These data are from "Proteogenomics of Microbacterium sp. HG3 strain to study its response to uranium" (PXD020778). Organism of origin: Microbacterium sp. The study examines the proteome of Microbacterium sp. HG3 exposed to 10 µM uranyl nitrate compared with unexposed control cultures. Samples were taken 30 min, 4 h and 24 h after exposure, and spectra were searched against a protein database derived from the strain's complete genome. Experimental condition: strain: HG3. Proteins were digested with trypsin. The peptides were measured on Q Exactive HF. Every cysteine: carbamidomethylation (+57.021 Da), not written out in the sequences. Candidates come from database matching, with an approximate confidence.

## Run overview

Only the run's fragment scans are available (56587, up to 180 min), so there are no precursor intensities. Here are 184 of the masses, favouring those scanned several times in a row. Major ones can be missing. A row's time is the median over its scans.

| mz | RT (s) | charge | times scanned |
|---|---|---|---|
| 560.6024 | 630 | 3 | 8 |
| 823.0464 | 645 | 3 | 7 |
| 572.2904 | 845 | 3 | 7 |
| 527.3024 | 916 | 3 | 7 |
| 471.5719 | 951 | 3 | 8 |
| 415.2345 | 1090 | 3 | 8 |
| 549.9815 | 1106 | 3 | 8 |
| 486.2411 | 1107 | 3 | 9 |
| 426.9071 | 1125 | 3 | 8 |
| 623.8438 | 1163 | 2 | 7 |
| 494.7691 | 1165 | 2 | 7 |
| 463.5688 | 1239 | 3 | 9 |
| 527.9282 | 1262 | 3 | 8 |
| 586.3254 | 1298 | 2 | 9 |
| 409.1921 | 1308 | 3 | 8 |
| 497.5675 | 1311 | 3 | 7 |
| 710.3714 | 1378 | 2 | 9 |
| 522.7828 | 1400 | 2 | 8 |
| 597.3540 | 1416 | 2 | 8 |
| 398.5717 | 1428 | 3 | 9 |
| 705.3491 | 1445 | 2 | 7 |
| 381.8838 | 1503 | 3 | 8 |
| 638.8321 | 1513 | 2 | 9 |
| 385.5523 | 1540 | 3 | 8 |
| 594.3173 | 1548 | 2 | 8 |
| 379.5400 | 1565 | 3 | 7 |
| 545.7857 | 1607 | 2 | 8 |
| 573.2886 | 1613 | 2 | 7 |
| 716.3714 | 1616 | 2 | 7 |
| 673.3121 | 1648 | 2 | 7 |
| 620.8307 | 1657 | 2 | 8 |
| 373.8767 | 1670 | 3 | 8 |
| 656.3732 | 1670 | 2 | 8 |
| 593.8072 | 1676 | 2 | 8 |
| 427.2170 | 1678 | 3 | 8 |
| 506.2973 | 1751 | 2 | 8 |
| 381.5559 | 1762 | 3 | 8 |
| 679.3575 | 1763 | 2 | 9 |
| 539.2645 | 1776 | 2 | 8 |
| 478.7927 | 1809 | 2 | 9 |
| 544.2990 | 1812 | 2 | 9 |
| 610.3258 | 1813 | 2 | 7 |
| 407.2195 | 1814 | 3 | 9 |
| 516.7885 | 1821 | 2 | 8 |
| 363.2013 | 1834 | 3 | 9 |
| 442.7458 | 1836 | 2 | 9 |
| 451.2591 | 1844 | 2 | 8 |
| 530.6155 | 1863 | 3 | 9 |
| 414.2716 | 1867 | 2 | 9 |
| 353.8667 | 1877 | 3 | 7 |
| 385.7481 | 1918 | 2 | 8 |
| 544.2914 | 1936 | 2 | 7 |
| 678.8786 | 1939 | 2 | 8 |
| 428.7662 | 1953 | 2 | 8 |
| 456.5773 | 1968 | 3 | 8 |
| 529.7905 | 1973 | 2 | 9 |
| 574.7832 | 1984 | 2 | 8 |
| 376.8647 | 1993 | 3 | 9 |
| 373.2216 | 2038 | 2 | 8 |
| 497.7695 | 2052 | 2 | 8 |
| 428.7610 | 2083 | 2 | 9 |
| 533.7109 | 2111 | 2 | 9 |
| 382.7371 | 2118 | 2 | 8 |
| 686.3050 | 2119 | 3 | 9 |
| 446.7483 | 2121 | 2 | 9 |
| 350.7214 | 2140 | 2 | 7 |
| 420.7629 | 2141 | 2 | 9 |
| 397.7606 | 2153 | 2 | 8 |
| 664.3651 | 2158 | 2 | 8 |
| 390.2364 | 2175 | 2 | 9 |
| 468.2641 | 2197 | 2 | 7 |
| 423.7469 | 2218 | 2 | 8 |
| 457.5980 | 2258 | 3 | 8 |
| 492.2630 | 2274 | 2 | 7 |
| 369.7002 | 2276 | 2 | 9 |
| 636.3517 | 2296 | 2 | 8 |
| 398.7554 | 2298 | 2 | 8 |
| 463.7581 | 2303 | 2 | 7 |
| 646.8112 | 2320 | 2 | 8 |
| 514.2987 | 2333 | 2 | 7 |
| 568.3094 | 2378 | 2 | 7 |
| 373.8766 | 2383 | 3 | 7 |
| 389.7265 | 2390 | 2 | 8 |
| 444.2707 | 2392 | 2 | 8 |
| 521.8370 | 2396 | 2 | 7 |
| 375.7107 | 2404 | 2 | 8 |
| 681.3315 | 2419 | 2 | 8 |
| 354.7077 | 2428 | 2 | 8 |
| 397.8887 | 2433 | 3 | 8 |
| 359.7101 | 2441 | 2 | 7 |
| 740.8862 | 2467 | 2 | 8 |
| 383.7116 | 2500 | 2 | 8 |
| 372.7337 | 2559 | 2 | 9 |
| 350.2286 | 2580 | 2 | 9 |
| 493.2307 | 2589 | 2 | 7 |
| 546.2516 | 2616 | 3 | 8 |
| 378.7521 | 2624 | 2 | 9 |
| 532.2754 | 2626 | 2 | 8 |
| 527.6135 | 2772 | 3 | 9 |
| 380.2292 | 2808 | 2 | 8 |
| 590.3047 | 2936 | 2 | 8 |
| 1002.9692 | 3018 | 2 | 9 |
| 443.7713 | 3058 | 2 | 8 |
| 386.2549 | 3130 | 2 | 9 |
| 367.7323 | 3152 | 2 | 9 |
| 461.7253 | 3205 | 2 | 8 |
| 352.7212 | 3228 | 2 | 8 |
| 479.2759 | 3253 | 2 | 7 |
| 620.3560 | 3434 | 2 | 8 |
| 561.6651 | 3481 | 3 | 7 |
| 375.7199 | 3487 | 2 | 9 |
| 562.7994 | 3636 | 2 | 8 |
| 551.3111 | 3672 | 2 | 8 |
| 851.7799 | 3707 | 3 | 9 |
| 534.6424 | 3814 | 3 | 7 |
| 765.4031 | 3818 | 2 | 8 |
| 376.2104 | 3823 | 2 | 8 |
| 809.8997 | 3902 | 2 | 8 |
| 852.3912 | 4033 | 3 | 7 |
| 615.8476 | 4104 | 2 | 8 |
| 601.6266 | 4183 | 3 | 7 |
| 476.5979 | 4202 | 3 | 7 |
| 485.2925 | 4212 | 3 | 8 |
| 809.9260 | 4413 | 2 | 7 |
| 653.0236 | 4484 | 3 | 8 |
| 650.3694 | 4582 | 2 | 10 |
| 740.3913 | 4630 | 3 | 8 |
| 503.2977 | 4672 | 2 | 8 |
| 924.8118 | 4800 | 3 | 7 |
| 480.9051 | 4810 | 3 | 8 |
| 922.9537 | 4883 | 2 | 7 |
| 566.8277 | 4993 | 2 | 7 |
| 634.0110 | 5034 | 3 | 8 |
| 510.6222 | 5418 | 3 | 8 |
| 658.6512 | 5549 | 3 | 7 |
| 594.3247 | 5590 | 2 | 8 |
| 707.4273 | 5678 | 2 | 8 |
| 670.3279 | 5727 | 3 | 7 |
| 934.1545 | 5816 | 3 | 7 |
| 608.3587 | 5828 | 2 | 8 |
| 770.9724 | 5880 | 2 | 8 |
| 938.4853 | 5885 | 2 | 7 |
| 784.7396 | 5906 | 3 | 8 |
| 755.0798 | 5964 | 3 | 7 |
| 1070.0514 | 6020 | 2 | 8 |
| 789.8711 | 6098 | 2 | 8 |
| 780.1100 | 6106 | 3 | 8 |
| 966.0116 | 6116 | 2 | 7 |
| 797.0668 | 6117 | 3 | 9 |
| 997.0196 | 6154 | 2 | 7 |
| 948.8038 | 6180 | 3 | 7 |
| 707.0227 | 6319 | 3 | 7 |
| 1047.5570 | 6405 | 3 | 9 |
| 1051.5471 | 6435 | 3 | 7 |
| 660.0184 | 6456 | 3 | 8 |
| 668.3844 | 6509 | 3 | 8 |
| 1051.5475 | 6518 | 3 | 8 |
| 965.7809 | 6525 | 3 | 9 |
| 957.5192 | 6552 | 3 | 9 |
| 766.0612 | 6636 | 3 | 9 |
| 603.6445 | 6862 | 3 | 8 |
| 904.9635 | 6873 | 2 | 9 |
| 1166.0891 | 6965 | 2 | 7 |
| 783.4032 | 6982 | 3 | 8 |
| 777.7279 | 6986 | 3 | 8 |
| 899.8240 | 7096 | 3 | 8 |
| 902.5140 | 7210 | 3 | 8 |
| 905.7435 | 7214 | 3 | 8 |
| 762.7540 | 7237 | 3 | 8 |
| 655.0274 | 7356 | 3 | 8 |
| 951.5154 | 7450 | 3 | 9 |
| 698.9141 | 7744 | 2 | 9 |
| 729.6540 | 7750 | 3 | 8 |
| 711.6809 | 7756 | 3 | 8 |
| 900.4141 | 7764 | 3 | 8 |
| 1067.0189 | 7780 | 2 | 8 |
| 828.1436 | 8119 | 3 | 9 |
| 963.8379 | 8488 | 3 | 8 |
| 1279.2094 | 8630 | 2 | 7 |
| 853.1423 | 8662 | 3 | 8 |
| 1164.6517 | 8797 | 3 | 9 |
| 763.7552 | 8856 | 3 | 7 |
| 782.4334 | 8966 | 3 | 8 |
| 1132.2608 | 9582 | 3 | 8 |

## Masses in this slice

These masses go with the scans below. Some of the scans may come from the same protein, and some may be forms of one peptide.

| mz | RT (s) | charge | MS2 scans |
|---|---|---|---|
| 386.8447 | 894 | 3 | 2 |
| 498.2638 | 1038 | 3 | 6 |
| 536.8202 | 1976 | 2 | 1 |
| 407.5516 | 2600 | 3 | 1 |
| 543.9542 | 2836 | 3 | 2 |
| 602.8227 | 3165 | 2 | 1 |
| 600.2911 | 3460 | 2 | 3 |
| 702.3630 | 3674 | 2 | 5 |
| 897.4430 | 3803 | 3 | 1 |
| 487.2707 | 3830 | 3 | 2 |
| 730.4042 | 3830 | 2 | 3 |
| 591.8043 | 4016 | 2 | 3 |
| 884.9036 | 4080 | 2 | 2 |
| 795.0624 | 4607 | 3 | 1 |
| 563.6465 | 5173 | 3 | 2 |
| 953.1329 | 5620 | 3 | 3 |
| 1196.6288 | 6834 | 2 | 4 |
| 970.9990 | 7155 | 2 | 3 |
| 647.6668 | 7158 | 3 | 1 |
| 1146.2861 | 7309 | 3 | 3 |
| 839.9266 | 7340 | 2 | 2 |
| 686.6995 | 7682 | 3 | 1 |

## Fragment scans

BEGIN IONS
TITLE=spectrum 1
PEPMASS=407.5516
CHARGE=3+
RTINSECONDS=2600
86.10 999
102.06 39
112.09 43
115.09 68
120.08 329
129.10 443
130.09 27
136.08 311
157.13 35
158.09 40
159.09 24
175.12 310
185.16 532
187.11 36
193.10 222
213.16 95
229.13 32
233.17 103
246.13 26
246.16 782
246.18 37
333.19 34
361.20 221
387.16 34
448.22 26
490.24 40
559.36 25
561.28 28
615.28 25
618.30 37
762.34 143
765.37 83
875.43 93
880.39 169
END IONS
Call: VIKDFGAEWR 99%
Source protein: 3-isopropylmalate dehydratase large subunit (leuC, A0ACD4B1P6, Microbacterium maritypicum)
Assigned peaks: 86.10 = imm. L/I, 102.06 = imm. E, 112.09 = imm. R-NH3, 120.08 = imm. F, 158.09 = y1-NH3, 159.09 = imm. W, 175.12 = y1, 185.16 = a2, 213.16 = b2, 361.20 = y2, 387.16 = internal AEW, 448.22 = internal KDFG, 490.24 = y3, 561.28 = y4, 618.30 = y5, 765.37 = y6, 880.39 = y7

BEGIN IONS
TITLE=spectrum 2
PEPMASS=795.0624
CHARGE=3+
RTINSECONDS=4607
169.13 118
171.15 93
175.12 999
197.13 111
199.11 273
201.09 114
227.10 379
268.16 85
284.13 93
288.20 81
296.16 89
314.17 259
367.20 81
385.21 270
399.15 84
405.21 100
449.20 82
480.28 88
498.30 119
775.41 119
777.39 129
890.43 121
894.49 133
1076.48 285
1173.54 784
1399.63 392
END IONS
Call: EAIALIEATAPEPGEDQELTER isolated at M+1 99%
Assigned peaks: 175.12 = y1, 199.11 = internal PE-CO, 201.09 = b2, 227.10 = internal PE, 284.13 = internal EPG, 296.16 = b3-H2O, 314.17 = b3, 367.20 = b4-H2O, 385.21 = b4, 399.15 = internal PGED, 405.21 = y3, 480.28 = b5-H2O, 498.30 = b5, 775.41 = y6, 890.43 = y7, 894.49 = b9-H2O, 1076.48 = y9, 1173.54 = y10, 1399.63 = y12

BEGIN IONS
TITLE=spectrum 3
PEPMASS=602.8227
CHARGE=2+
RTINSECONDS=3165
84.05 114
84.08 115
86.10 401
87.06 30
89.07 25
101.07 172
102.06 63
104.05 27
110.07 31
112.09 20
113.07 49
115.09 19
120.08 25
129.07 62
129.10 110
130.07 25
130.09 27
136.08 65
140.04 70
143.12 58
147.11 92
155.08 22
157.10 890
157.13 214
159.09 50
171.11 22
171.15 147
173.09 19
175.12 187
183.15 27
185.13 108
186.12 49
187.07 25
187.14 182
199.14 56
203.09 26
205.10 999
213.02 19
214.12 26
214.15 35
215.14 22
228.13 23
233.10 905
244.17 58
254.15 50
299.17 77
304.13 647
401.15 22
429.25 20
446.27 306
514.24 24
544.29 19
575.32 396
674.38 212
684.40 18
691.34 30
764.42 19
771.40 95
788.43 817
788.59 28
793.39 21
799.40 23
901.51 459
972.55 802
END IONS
Call: TMAINVEGTLR 99%
Source protein: 3-isopropylmalate dehydratase large subunit (leuC, A0ACD4B1P6, Microbacterium maritypicum)
Assigned peaks: 84.05 = imm. E-H2O, 86.10 = imm. L/I, 87.06 = imm. N, 102.06 = imm. E, 104.05 = imm. M, 112.09 = imm. R-NH3, 157.13 = internal AI-CO, 175.12 = y1, 185.13 = internal AI, 186.12 = internal NV-CO, 187.07 = internal EG, 187.14 = internal TL-CO, 203.09 = internal MA, 205.10 = a2, 214.12 = internal NV, 215.14 = internal TL, 228.13 = internal IN, 233.10 = b2, 299.17 = internal AIN, 304.13 = b3, 429.25 = y4-NH3, 446.27 = y4, 575.32 = y5, 674.38 = y6, 771.40 = y7-NH3, 788.43 = y7, 901.51 = y8, 972.55 = y9

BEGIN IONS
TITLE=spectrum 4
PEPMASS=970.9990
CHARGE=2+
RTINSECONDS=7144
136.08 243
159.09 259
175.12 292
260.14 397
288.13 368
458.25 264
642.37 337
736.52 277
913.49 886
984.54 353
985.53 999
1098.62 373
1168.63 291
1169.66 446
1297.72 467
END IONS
Call: TWDELQALAGVDLAPWR 90%
Assigned peaks: 159.09 = imm. W, 175.12 = y1, 260.14 = a2, 288.13 = b2, 458.25 = y3, 642.37 = y5, 913.49 = y8, 984.54 = y9, 1168.63 = y11

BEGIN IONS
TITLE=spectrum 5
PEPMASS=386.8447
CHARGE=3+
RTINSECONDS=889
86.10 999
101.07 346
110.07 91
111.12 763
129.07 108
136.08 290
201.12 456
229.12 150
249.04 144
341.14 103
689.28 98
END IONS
Call: GAIDIDDHM[+15.9949]R 60%; something unlisted 40%
Source protein: Dihydrolipoyl dehydrogenase (lpdA, A0ACD4B9U1, Microbacterium maritypicum), if the peptide is right
Assigned peaks: 86.10 = imm. L/I, 101.07 = a2, 110.07 = imm. H, 129.07 = b2, 201.12 = internal ID-CO, 229.12 = internal ID, 689.28 = y5

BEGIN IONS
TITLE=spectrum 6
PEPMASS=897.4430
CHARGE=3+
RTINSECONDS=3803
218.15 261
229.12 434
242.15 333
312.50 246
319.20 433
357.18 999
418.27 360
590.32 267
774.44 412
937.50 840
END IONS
Call: GAIDIDDHM[+15.9949]RTNVEGIYAIGDVTAK 90%
Source protein: Dihydrolipoyl dehydrogenase (lpdA, A0ACD4B9U1, Microbacterium maritypicum)
Assigned peaks: 218.15 = y2, 229.12 = internal ID, 242.15 = b3, 319.20 = y3, 357.18 = b4, 418.27 = y4, 590.32 = y6, 774.44 = y8, 937.50 = y9

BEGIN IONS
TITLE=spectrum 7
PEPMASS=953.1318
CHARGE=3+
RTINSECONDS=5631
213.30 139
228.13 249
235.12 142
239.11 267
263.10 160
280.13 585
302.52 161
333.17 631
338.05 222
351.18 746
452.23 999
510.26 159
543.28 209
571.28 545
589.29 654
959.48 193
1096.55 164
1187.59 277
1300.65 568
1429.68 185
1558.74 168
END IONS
Call: NVHTHPTLSEALQEGFHGLAGHMINF 90%
Source protein: Dihydrolipoyl dehydrogenase (lpdA, A0ACD4B9U1, Microbacterium maritypicum)
Assigned peaks: 228.13 = internal IN, 235.12 = internal HP, 239.11 = internal HT, 263.10 = y2-NH3, 280.13 = y2, 333.17 = b3-H2O, 351.18 = b3, 452.23 = b4, 571.28 = b5-H2O, 589.29 = b5, 959.48 = y9, 1096.55 = y10, 1187.59 = b11, 1300.65 = b12, 1429.68 = y13

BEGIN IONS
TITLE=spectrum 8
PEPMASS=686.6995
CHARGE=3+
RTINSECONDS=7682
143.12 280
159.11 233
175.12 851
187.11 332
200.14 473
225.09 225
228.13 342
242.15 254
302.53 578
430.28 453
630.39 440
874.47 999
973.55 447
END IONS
Call: VSSVDAEALAAAVDETVAALR 90%
Assigned peaks: 159.11 = a2, 175.12 = y1, 187.11 = b2, 242.15 = internal AAV, 430.28 = y4, 630.39 = y6, 874.47 = y8, 973.55 = y9

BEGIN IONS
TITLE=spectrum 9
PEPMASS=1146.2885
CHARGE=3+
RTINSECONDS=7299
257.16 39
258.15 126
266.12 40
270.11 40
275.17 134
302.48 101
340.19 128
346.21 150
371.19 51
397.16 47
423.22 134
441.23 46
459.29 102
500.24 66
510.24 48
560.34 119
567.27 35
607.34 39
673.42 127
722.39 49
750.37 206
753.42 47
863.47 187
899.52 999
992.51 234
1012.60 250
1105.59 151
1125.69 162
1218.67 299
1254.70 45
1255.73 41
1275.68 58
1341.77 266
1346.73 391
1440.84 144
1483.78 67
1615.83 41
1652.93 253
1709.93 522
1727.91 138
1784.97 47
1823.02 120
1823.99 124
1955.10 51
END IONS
Call: LIADAEHLELIGAHMIGPDVSELLPELTLAQK 99%
Source protein: Dihydrolipoyl dehydrogenase (lpdA, A0ACD4B9U1, Microbacterium maritypicum)
Assigned peaks: 257.16 = y2-H2O, 258.15 = y2-NH3, 266.12 = internal GAH, 270.11 = internal GPD, 275.17 = y2, 340.19 = internal LPE, 346.21 = y3, 371.19 = internal IADA, 397.16 = internal GAHM, 423.22 = b8-H2O++, 441.23 = internal PELT, 459.29 = y4, 560.34 = y5, 673.42 = y6, 750.37 = b7, 863.47 = b8, 899.52 = y8, 992.51 = b9, 1012.60 = y9, 1105.59 = b10, 1125.69 = y10, 1218.67 = b11, 1275.68 = b12, 1341.77 = y12, 1346.73 = b13, 1440.84 = y13, 1483.78 = b14, 1652.93 = y15, 1709.93 = y16, 1727.91 = b16, 1784.97 = b17, 1823.02 = y17

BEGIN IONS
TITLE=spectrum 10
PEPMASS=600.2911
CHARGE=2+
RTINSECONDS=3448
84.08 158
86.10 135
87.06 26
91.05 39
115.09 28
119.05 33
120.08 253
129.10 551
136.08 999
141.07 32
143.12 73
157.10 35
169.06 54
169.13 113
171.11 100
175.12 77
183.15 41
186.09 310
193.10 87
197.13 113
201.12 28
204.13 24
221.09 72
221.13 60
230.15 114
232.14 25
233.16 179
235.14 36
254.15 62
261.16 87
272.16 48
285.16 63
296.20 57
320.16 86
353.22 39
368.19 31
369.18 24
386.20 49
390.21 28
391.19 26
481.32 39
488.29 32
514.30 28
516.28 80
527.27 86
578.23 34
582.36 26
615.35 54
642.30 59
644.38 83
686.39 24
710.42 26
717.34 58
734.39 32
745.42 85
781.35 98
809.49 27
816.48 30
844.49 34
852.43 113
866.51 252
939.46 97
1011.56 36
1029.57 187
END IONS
Call: no confident match

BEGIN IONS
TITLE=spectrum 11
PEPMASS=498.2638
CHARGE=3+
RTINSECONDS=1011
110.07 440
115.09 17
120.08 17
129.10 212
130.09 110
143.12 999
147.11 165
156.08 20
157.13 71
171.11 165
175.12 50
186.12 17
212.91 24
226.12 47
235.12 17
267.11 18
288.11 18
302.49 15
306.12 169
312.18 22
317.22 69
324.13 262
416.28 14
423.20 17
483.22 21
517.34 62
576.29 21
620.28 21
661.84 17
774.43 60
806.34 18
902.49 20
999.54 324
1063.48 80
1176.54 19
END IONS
Call: AVGEHPQAADTVGIK 99%
Source protein: ABC transporter permease (DC432_00250, A0A2T7WXK9, Microbacterium testaceum)
Assigned peaks: 110.07 = imm. H, 129.10 = y1-H2O, 130.09 = y1-NH3, 143.12 = a2, 147.11 = y1, 171.11 = b2, 226.12 = internal PQ, 235.12 = internal HP, 267.11 = internal EH, 306.12 = internal GEH-H2O, 317.22 = y3, 324.13 = internal GEH, 416.28 = y4, 423.20 = internal VGEH, 483.22 = internal PQAAD, 517.34 = y5, 661.84 = y13++, 774.43 = y8, 902.49 = y9, 999.54 = y10

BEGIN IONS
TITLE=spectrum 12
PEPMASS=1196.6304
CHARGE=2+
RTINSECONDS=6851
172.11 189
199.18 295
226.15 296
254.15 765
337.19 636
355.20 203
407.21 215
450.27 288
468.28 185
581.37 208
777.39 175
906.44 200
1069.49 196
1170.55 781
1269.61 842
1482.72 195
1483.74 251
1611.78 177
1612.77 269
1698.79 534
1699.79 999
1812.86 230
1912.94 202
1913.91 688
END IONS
Call: LLPGVTLSENVVTYEEQIMTR 99%
Source protein: Dihydrolipoyl dehydrogenase (lpdA, A0ACD4B9U1, Microbacterium maritypicum)
Assigned peaks: 199.18 = a2, 254.15 = internal PGV, 355.20 = internal PGVT, 407.21 = y3, 468.28 = internal PGVTL, 581.37 = b6, 777.39 = y6, 906.44 = y7, 1069.49 = y8, 1170.55 = y9, 1269.61 = y10, 1482.72 = y12, 1611.78 = y13, 1698.79 = y14, 1699.79 = y14 iso1, 1912.94 = y16

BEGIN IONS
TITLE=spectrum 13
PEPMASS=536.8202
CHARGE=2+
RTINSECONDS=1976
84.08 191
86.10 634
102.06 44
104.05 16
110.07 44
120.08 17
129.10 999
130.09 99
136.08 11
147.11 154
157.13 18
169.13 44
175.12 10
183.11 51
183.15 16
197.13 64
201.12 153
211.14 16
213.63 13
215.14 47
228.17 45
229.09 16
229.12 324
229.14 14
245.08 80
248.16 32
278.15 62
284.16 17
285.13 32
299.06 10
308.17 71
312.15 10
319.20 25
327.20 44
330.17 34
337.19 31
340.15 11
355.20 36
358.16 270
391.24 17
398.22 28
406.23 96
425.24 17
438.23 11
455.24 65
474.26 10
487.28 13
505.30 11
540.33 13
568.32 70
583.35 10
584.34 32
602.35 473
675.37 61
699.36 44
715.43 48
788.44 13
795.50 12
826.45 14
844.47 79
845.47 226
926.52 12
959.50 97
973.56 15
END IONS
Call: VKGIHFLMK 99%
Source protein: Dihydrolipoyl dehydrogenase (lpdA, A0ACD4B9U1, Microbacterium maritypicum)
Assigned peaks: 84.08 = imm. K-NH3, 86.10 = imm. L/I, 104.05 = imm. M, 110.07 = imm. H, 120.08 = imm. F, 129.10 = y1-H2O, 130.09 = y1-NH3, 147.11 = y1, 211.14 = b2-NH3, 228.17 = b2, 278.15 = y2, 308.17 = internal GIH, 391.24 = y3, 398.22 = internal IHF, 455.24 = internal GIHF, 487.28 = y8++, 675.37 = y5, 788.44 = y6, 795.50 = b7, 845.47 = y7, 926.52 = b8, 973.56 = y8
Another precursor seems to contribute: IDEIPVSATK [z=2] - 229.12 = b2, 248.16 = y2, 319.20 = y3, 358.16 = b3, 406.23 = y4, 505.30 = y5, 602.35 = y6, 715.43 = y7, 844.47 = y8, 959.50 = y9

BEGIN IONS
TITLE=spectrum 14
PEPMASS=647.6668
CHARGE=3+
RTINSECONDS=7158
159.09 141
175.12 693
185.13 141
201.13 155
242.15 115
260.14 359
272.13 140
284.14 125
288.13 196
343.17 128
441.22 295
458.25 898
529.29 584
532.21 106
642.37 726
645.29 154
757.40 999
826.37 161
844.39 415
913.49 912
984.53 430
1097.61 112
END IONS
The same neutral mass as scan 4, in a different charge state and at about the same time. Recurring here: that scan's b2, y1, y3, y5, y8 and y9.
Call: TWDELQALAGVDLAPWR 99%
Assigned peaks: 159.09 = imm. W, 175.12 = y1, 185.13 = internal AL, 242.15 = internal LQ, 260.14 = a2, 272.13 = internal GVD, 284.14 = internal PW, 288.13 = b2, 441.22 = y3-NH3, 458.25 = y3, 529.29 = y4, 532.21 = b4, 642.37 = y5, 645.29 = b5, 757.40 = y6, 826.37 = b7-H2O, 844.39 = b7, 913.49 = y8, 984.53 = y9, 1097.61 = y10

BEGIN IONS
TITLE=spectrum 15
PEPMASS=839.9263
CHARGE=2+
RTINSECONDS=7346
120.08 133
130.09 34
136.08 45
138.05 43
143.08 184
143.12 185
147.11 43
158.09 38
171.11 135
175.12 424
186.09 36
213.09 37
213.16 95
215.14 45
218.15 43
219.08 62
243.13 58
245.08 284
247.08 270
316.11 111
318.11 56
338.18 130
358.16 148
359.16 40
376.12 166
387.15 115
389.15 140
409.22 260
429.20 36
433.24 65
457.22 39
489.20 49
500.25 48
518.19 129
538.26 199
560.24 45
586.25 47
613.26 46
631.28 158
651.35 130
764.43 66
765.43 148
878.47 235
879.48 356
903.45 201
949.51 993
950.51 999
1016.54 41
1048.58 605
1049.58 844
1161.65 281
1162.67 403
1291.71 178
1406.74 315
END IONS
Call: AAMDELVANLIEAYR 99%
Assigned peaks: 136.08 = imm. Y, 143.08 = b2, 143.12 = internal VA-CO, 158.09 = y1-NH3, 171.11 = internal VA, 175.12 = y1, 186.09 = internal AN, 213.16 = internal LV, 215.14 = internal EL-CO, 219.08 = internal MD-CO, 243.13 = internal EL, 245.08 = internal DE, 247.08 = internal MD, 318.11 = internal AMD, 338.18 = y2, 358.16 = internal DEL, 376.12 = internal MDE, 389.15 = b4, 409.22 = y3, 489.20 = internal MDEL, 518.19 = b5, 538.26 = y4, 613.26 = b6-H2O, 631.28 = b6, 651.35 = y5, 764.43 = y6, 878.47 = y7, 949.51 = y8, 950.51 = y8 iso1, 1048.58 = y9, 1161.65 = y10

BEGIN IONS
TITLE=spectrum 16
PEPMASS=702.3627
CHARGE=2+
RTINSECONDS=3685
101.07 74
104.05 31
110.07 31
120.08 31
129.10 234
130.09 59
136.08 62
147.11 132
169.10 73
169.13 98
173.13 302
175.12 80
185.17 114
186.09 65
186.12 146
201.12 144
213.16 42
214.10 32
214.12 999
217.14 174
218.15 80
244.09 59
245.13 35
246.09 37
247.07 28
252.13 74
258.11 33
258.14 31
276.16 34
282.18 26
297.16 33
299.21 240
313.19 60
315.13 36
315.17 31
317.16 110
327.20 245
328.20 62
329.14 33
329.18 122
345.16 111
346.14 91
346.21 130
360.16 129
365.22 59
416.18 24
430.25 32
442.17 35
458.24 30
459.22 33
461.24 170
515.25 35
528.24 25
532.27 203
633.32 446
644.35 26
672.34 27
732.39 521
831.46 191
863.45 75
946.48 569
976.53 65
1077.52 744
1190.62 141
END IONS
Call: GGVIMDVVTADQAK 99%
Assigned peaks: 101.07 = imm. Q, 104.05 = imm. M, 129.10 = y1-H2O, 130.09 = y1-NH3, 147.11 = y1, 186.12 = a3, 201.12 = y2-NH3, 214.12 = b3, 217.14 = internal IM-CO, 218.15 = y2, 244.09 = internal DQ, 245.13 = internal IM, 247.07 = internal MD, 299.21 = a4, 315.13 = internal ADQ, 327.20 = b4, 328.20 = y3-H2O, 329.18 = y3-NH3, 346.14 = internal MDV, 346.21 = y3, 360.16 = internal IMD, 416.18 = internal TADQ, 458.24 = b5, 459.22 = internal VIMD, 461.24 = y4, 515.25 = y5-NH3, 532.27 = y5, 633.32 = y6, 644.35 = a7, 672.34 = b7, 732.39 = y7, 831.46 = y8, 946.48 = y9, 1077.52 = y10, 1190.62 = y11

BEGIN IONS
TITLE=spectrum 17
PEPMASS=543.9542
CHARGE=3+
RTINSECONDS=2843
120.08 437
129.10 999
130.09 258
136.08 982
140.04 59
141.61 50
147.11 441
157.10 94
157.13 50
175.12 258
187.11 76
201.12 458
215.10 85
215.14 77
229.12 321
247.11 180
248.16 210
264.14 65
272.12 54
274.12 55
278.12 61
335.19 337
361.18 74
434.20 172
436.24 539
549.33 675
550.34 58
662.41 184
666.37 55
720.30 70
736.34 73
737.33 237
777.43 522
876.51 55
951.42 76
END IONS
Call: QYKNYGVDILTSTK 99%
Source protein: Dihydrolipoyl dehydrogenase (lpdA, A0ACD4B9U1, Microbacterium maritypicum)
Assigned peaks: 129.10 = y1-H2O, 130.09 = y1-NH3, 136.08 = imm. Y, 147.11 = y1, 157.10 = internal GV, 187.11 = internal VD-CO, 201.12 = internal DI-CO, 215.10 = internal VD, 215.14 = internal LT, 229.12 = internal DI, 248.16 = y2, 264.14 = a2, 272.12 = internal GVD, 274.12 = b2-H2O, 278.12 = internal NY, 335.19 = y3, 434.20 = internal NYGV, 436.24 = y4, 549.33 = y5, 662.41 = y6, 736.34 = b6-H2O, 737.33 = b6-NH3, 777.43 = y7, 951.42 = b8-NH3

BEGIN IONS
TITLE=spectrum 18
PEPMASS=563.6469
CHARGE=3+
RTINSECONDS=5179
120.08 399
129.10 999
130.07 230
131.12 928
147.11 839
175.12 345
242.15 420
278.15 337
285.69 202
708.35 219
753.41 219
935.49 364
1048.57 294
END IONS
Call: IQASQLLDKVVSEMK 90%
Assigned peaks: 129.10 = y1-H2O, 147.11 = y1, 242.15 = b2, 278.15 = y2, 935.49 = y8, 1048.57 = y9

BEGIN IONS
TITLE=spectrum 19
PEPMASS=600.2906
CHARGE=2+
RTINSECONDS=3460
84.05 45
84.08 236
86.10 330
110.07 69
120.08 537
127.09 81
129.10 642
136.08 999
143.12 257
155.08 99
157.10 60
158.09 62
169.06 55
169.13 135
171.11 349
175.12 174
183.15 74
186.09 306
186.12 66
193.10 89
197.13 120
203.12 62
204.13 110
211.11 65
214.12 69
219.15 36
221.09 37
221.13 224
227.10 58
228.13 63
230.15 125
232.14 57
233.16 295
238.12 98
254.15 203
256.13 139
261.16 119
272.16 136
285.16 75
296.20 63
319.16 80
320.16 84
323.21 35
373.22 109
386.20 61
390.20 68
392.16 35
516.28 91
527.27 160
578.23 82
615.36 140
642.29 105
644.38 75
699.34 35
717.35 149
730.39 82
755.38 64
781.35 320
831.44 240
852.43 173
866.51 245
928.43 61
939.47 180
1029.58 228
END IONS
Call: VATFPFM[+15.9949]AN[+0.9840]GK 99%
Source protein: Dihydrolipoyl dehydrogenase (lpdA, A0ACD4B9U1, Microbacterium maritypicum)
Assigned peaks: 84.08 = imm. K-NH3, 120.08 = imm. F, 129.10 = y1-H2O, 143.12 = a2, 171.11 = b2, 186.12 = y2-H2O, 204.13 = y2, 254.15 = b3-H2O, 272.16 = b3, 319.16 = y3, 320.16 = internal ATF, 390.20 = y4, 392.16 = internal PFM[+15.9949], 516.28 = b5, 578.23 = internal PFM[+15.9949]AN[+0.9840], 781.35 = y7, 928.43 = y8

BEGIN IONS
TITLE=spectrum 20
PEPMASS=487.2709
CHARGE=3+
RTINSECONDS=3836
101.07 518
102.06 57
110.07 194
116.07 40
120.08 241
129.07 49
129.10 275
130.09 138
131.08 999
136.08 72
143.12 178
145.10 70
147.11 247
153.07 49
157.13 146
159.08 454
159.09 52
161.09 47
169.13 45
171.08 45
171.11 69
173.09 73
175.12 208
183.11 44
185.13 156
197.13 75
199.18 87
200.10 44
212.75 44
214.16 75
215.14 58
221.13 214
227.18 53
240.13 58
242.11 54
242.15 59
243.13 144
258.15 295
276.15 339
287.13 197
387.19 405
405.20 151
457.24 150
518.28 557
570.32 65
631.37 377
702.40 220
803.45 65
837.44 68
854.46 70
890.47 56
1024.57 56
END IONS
Call: SAQLGLSTAIIEEK 99%
Source protein: Dihydrolipoyl dehydrogenase (lpdA, A0ACD4B9U1, Microbacterium maritypicum)
Assigned peaks: 101.07 = imm. Q, 102.06 = imm. E, 129.10 = y1-H2O, 130.09 = y1-NH3, 131.08 = a2, 143.12 = internal LG-CO, 145.10 = internal TA-CO, 147.11 = y1, 157.13 = internal AI-CO, 159.08 = b2, 171.11 = internal LG, 173.09 = internal TA, 185.13 = internal AI, 199.18 = internal II-CO, 200.10 = internal AQ, 214.16 = internal QL-CO, 215.14 = internal IE-CO, 227.18 = internal II, 242.15 = internal QL, 243.13 = internal IE, 258.15 = y2-H2O, 276.15 = y2, 287.13 = b3, 387.19 = y3-H2O, 405.20 = y3, 457.24 = b5, 518.28 = y4, 570.32 = b6, 631.37 = y5, 702.40 = y6, 803.45 = y7

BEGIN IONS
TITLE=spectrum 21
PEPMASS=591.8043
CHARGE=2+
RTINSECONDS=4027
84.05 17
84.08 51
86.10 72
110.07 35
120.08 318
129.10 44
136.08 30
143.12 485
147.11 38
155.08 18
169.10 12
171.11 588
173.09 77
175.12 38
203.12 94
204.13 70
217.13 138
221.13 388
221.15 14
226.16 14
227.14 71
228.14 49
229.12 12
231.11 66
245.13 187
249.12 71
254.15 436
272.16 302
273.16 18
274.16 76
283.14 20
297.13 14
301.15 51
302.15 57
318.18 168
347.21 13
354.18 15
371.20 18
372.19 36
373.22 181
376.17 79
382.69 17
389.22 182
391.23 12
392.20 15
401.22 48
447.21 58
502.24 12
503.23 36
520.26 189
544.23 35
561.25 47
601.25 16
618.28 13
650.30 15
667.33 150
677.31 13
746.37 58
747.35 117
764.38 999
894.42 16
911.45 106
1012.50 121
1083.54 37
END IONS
Compared with scan 19, this peptide measures about 16.97 Da lighter. The peaks in common include that scan's b2, b3 and y2. Moved by the same mass: that scan's y7 to 764.38, y8 to 911.45.
Call: VATFPFMANGK 99%
Source protein: Dihydrolipoyl dehydrogenase (lpdA, A0ACD4B9U1, Microbacterium maritypicum)
Assigned peaks: 84.08 = imm. K-NH3, 120.08 = imm. F, 129.10 = y1-H2O, 143.12 = a2, 147.11 = y1, 155.08 = internal AT-H2O, 171.11 = b2, 173.09 = internal AT, 204.13 = y2, 217.13 = internal FP-CO, 221.13 = internal TF-CO, 231.11 = internal TF-H2O, 245.13 = internal FP, 249.12 = internal TF, 254.15 = b3-H2O, 272.16 = b3, 301.15 = y3-NH3, 318.18 = y3, 371.20 = y4-H2O, 372.19 = y4-NH3, 376.17 = internal PFM, 382.69 = y7++, 389.22 = y4, 392.20 = internal FPF, 401.22 = b4-H2O, 447.21 = internal PFMA, 503.23 = y5-NH3, 520.26 = y5, 561.25 = internal PFMAN, 650.30 = y6-NH3, 667.33 = y6, 747.35 = y7-NH3, 764.38 = y7, 894.42 = y8-NH3, 911.45 = y8, 1012.50 = y9, 1083.54 = y10

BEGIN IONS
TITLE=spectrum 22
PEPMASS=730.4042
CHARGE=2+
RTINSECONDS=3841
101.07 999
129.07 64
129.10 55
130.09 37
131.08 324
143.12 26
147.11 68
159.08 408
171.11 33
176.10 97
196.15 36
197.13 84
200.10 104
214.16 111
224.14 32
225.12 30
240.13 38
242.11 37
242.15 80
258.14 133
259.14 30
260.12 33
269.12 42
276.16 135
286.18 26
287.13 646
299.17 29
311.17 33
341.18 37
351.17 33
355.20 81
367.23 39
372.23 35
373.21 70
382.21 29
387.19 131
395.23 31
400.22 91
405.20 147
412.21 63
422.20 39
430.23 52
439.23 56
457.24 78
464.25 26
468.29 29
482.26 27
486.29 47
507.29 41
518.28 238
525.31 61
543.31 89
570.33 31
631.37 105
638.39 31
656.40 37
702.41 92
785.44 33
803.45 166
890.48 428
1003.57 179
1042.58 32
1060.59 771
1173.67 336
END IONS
The same neutral mass as scan 20, in a different charge state and at about the same time. Recurring here: that scan's b6, y1, y2, y3, y4, y5, y6 and y7.
Call: SAQLGLSTAIIEEK 99%
Source protein: Dihydrolipoyl dehydrogenase (lpdA, A0ACD4B9U1, Microbacterium maritypicum)
Assigned peaks: 101.07 = imm. Q, 129.10 = y1-H2O, 130.09 = y1-NH3, 131.08 = a2, 143.12 = internal LG-CO, 147.11 = y1, 159.08 = b2, 171.11 = internal LG, 200.10 = internal AQ, 214.16 = internal QL-CO, 242.11 = internal STA-H2O, 242.15 = internal QL, 258.14 = y2-H2O, 259.14 = a3, 260.12 = internal STA, 269.12 = b3-H2O, 276.16 = y2, 286.18 = internal TAI, 287.13 = b3, 299.17 = internal QLG, 372.23 = a4, 373.21 = internal LSTA, 382.21 = b4-H2O, 387.19 = y3-H2O, 400.22 = b4, 405.20 = y3, 439.23 = b5-H2O, 457.24 = b5, 518.28 = y4, 570.33 = b6, 631.37 = y5, 702.41 = y6, 785.44 = y7-H2O, 803.45 = y7, 890.48 = y8, 1003.57 = y9, 1042.58 = y10-H2O, 1060.59 = y10, 1173.67 = y11

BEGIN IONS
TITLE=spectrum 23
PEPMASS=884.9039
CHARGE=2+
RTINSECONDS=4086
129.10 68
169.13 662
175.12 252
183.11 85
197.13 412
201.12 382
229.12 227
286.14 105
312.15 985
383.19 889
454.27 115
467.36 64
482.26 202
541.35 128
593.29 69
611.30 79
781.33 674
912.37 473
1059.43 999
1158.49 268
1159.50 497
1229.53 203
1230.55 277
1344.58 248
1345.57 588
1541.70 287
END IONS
Call: EVPVDAVFMGSCTNSR 80%; DIPVDAVFMGSCTNSR 20%
Source protein: 3-isopropylmalate dehydratase large subunit (leuC, A0ACD4B1P6, Microbacterium maritypicum), if the peptide is right
Assigned peaks for the first candidate: 169.13 = internal VP-CO, 175.12 = y1, 197.13 = internal VP, 201.12 = a2, 229.12 = b2, 286.14 = internal VDA, 312.15 = internal PVD, 383.19 = internal PVDA, 482.26 = internal PVDAV, 593.29 = b6-H2O, 611.30 = b6, 781.33 = y7, 912.37 = y8, 1059.43 = y9, 1158.49 = y10, 1229.53 = y11, 1344.58 = y12

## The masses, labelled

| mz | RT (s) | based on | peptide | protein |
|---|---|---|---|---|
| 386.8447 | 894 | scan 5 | GAIDIDDHM[+15.9949]R (uncertain) | lpdA, if the peptide is right |
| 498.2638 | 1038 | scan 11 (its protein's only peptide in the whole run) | AVGEHPQAADTVGIK | ABC transporter permease (A0A2T7WXK9) (rests on one peptide) |
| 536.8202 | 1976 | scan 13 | VKGIHFLMK | lpdA |
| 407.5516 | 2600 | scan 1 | VIKDFGAEWR | leuC |
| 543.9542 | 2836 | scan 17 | QYKNYGVDILTSTK | lpdA |
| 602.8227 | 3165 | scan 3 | TMAINVEGTLR | leuC |
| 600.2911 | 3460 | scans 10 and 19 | VATFPFM[+15.9949]AN[+0.9840]GK | lpdA |
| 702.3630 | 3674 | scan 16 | GGVIMDVVTADQAK | - |
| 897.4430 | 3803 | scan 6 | GAIDIDDHM[+15.9949]RTNVEGIYAIGDVTAK | lpdA |
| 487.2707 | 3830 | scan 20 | SAQLGLSTAIIEEK | lpdA |
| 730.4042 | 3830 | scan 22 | SAQLGLSTAIIEEK | lpdA |
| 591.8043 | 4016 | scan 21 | VATFPFMANGK | lpdA |
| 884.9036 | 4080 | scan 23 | EVPVDAVFMGSCTNSR (uncertain) | leuC, if the peptide is right |
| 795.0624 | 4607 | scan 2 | EAIALIEATAPEPGEDQELTER isolated at M+1 | - |
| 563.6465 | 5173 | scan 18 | IQASQLLDKVVSEMK | - |
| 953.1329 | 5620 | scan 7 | NVHTHPTLSEALQEGFHGLAGHMINF | lpdA |
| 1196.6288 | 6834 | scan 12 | LLPGVTLSENVVTYEEQIMTR | lpdA |
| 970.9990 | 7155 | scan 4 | TWDELQALAGVDLAPWR | - |
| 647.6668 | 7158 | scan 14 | TWDELQALAGVDLAPWR | - |
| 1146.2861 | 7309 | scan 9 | LIADAEHLELIGAHMIGPDVSELLPELTLAQK | lpdA |
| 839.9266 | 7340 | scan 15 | AAMDELVANLIEAYR | - |
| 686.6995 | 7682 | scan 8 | VSSVDAEALAAAVDETVAALR | - |

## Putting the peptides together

- Scans 1 and 3: 2 peptides of 3-isopropylmalate dehydratase large subunit (leuC, A0ACD4B1P6, Microbacterium maritypicum). These scans cover residues 177-187 and 406-415 of its 481 residues. Scan 23 may belong here too.
- Scans 6, 7, 9, 12, 13, 17, 19, 20, 21 and 22: 8 peptides of Dihydrolipoyl dehydrogenase (lpdA, A0ACD4B9U1, Microbacterium maritypicum). These scans cover residues 22-35, 94-102, 148-168, 221-234, 290-314, 375-385, 398-429 and 440-465 of its 465 residues. Scan 5 may belong here too.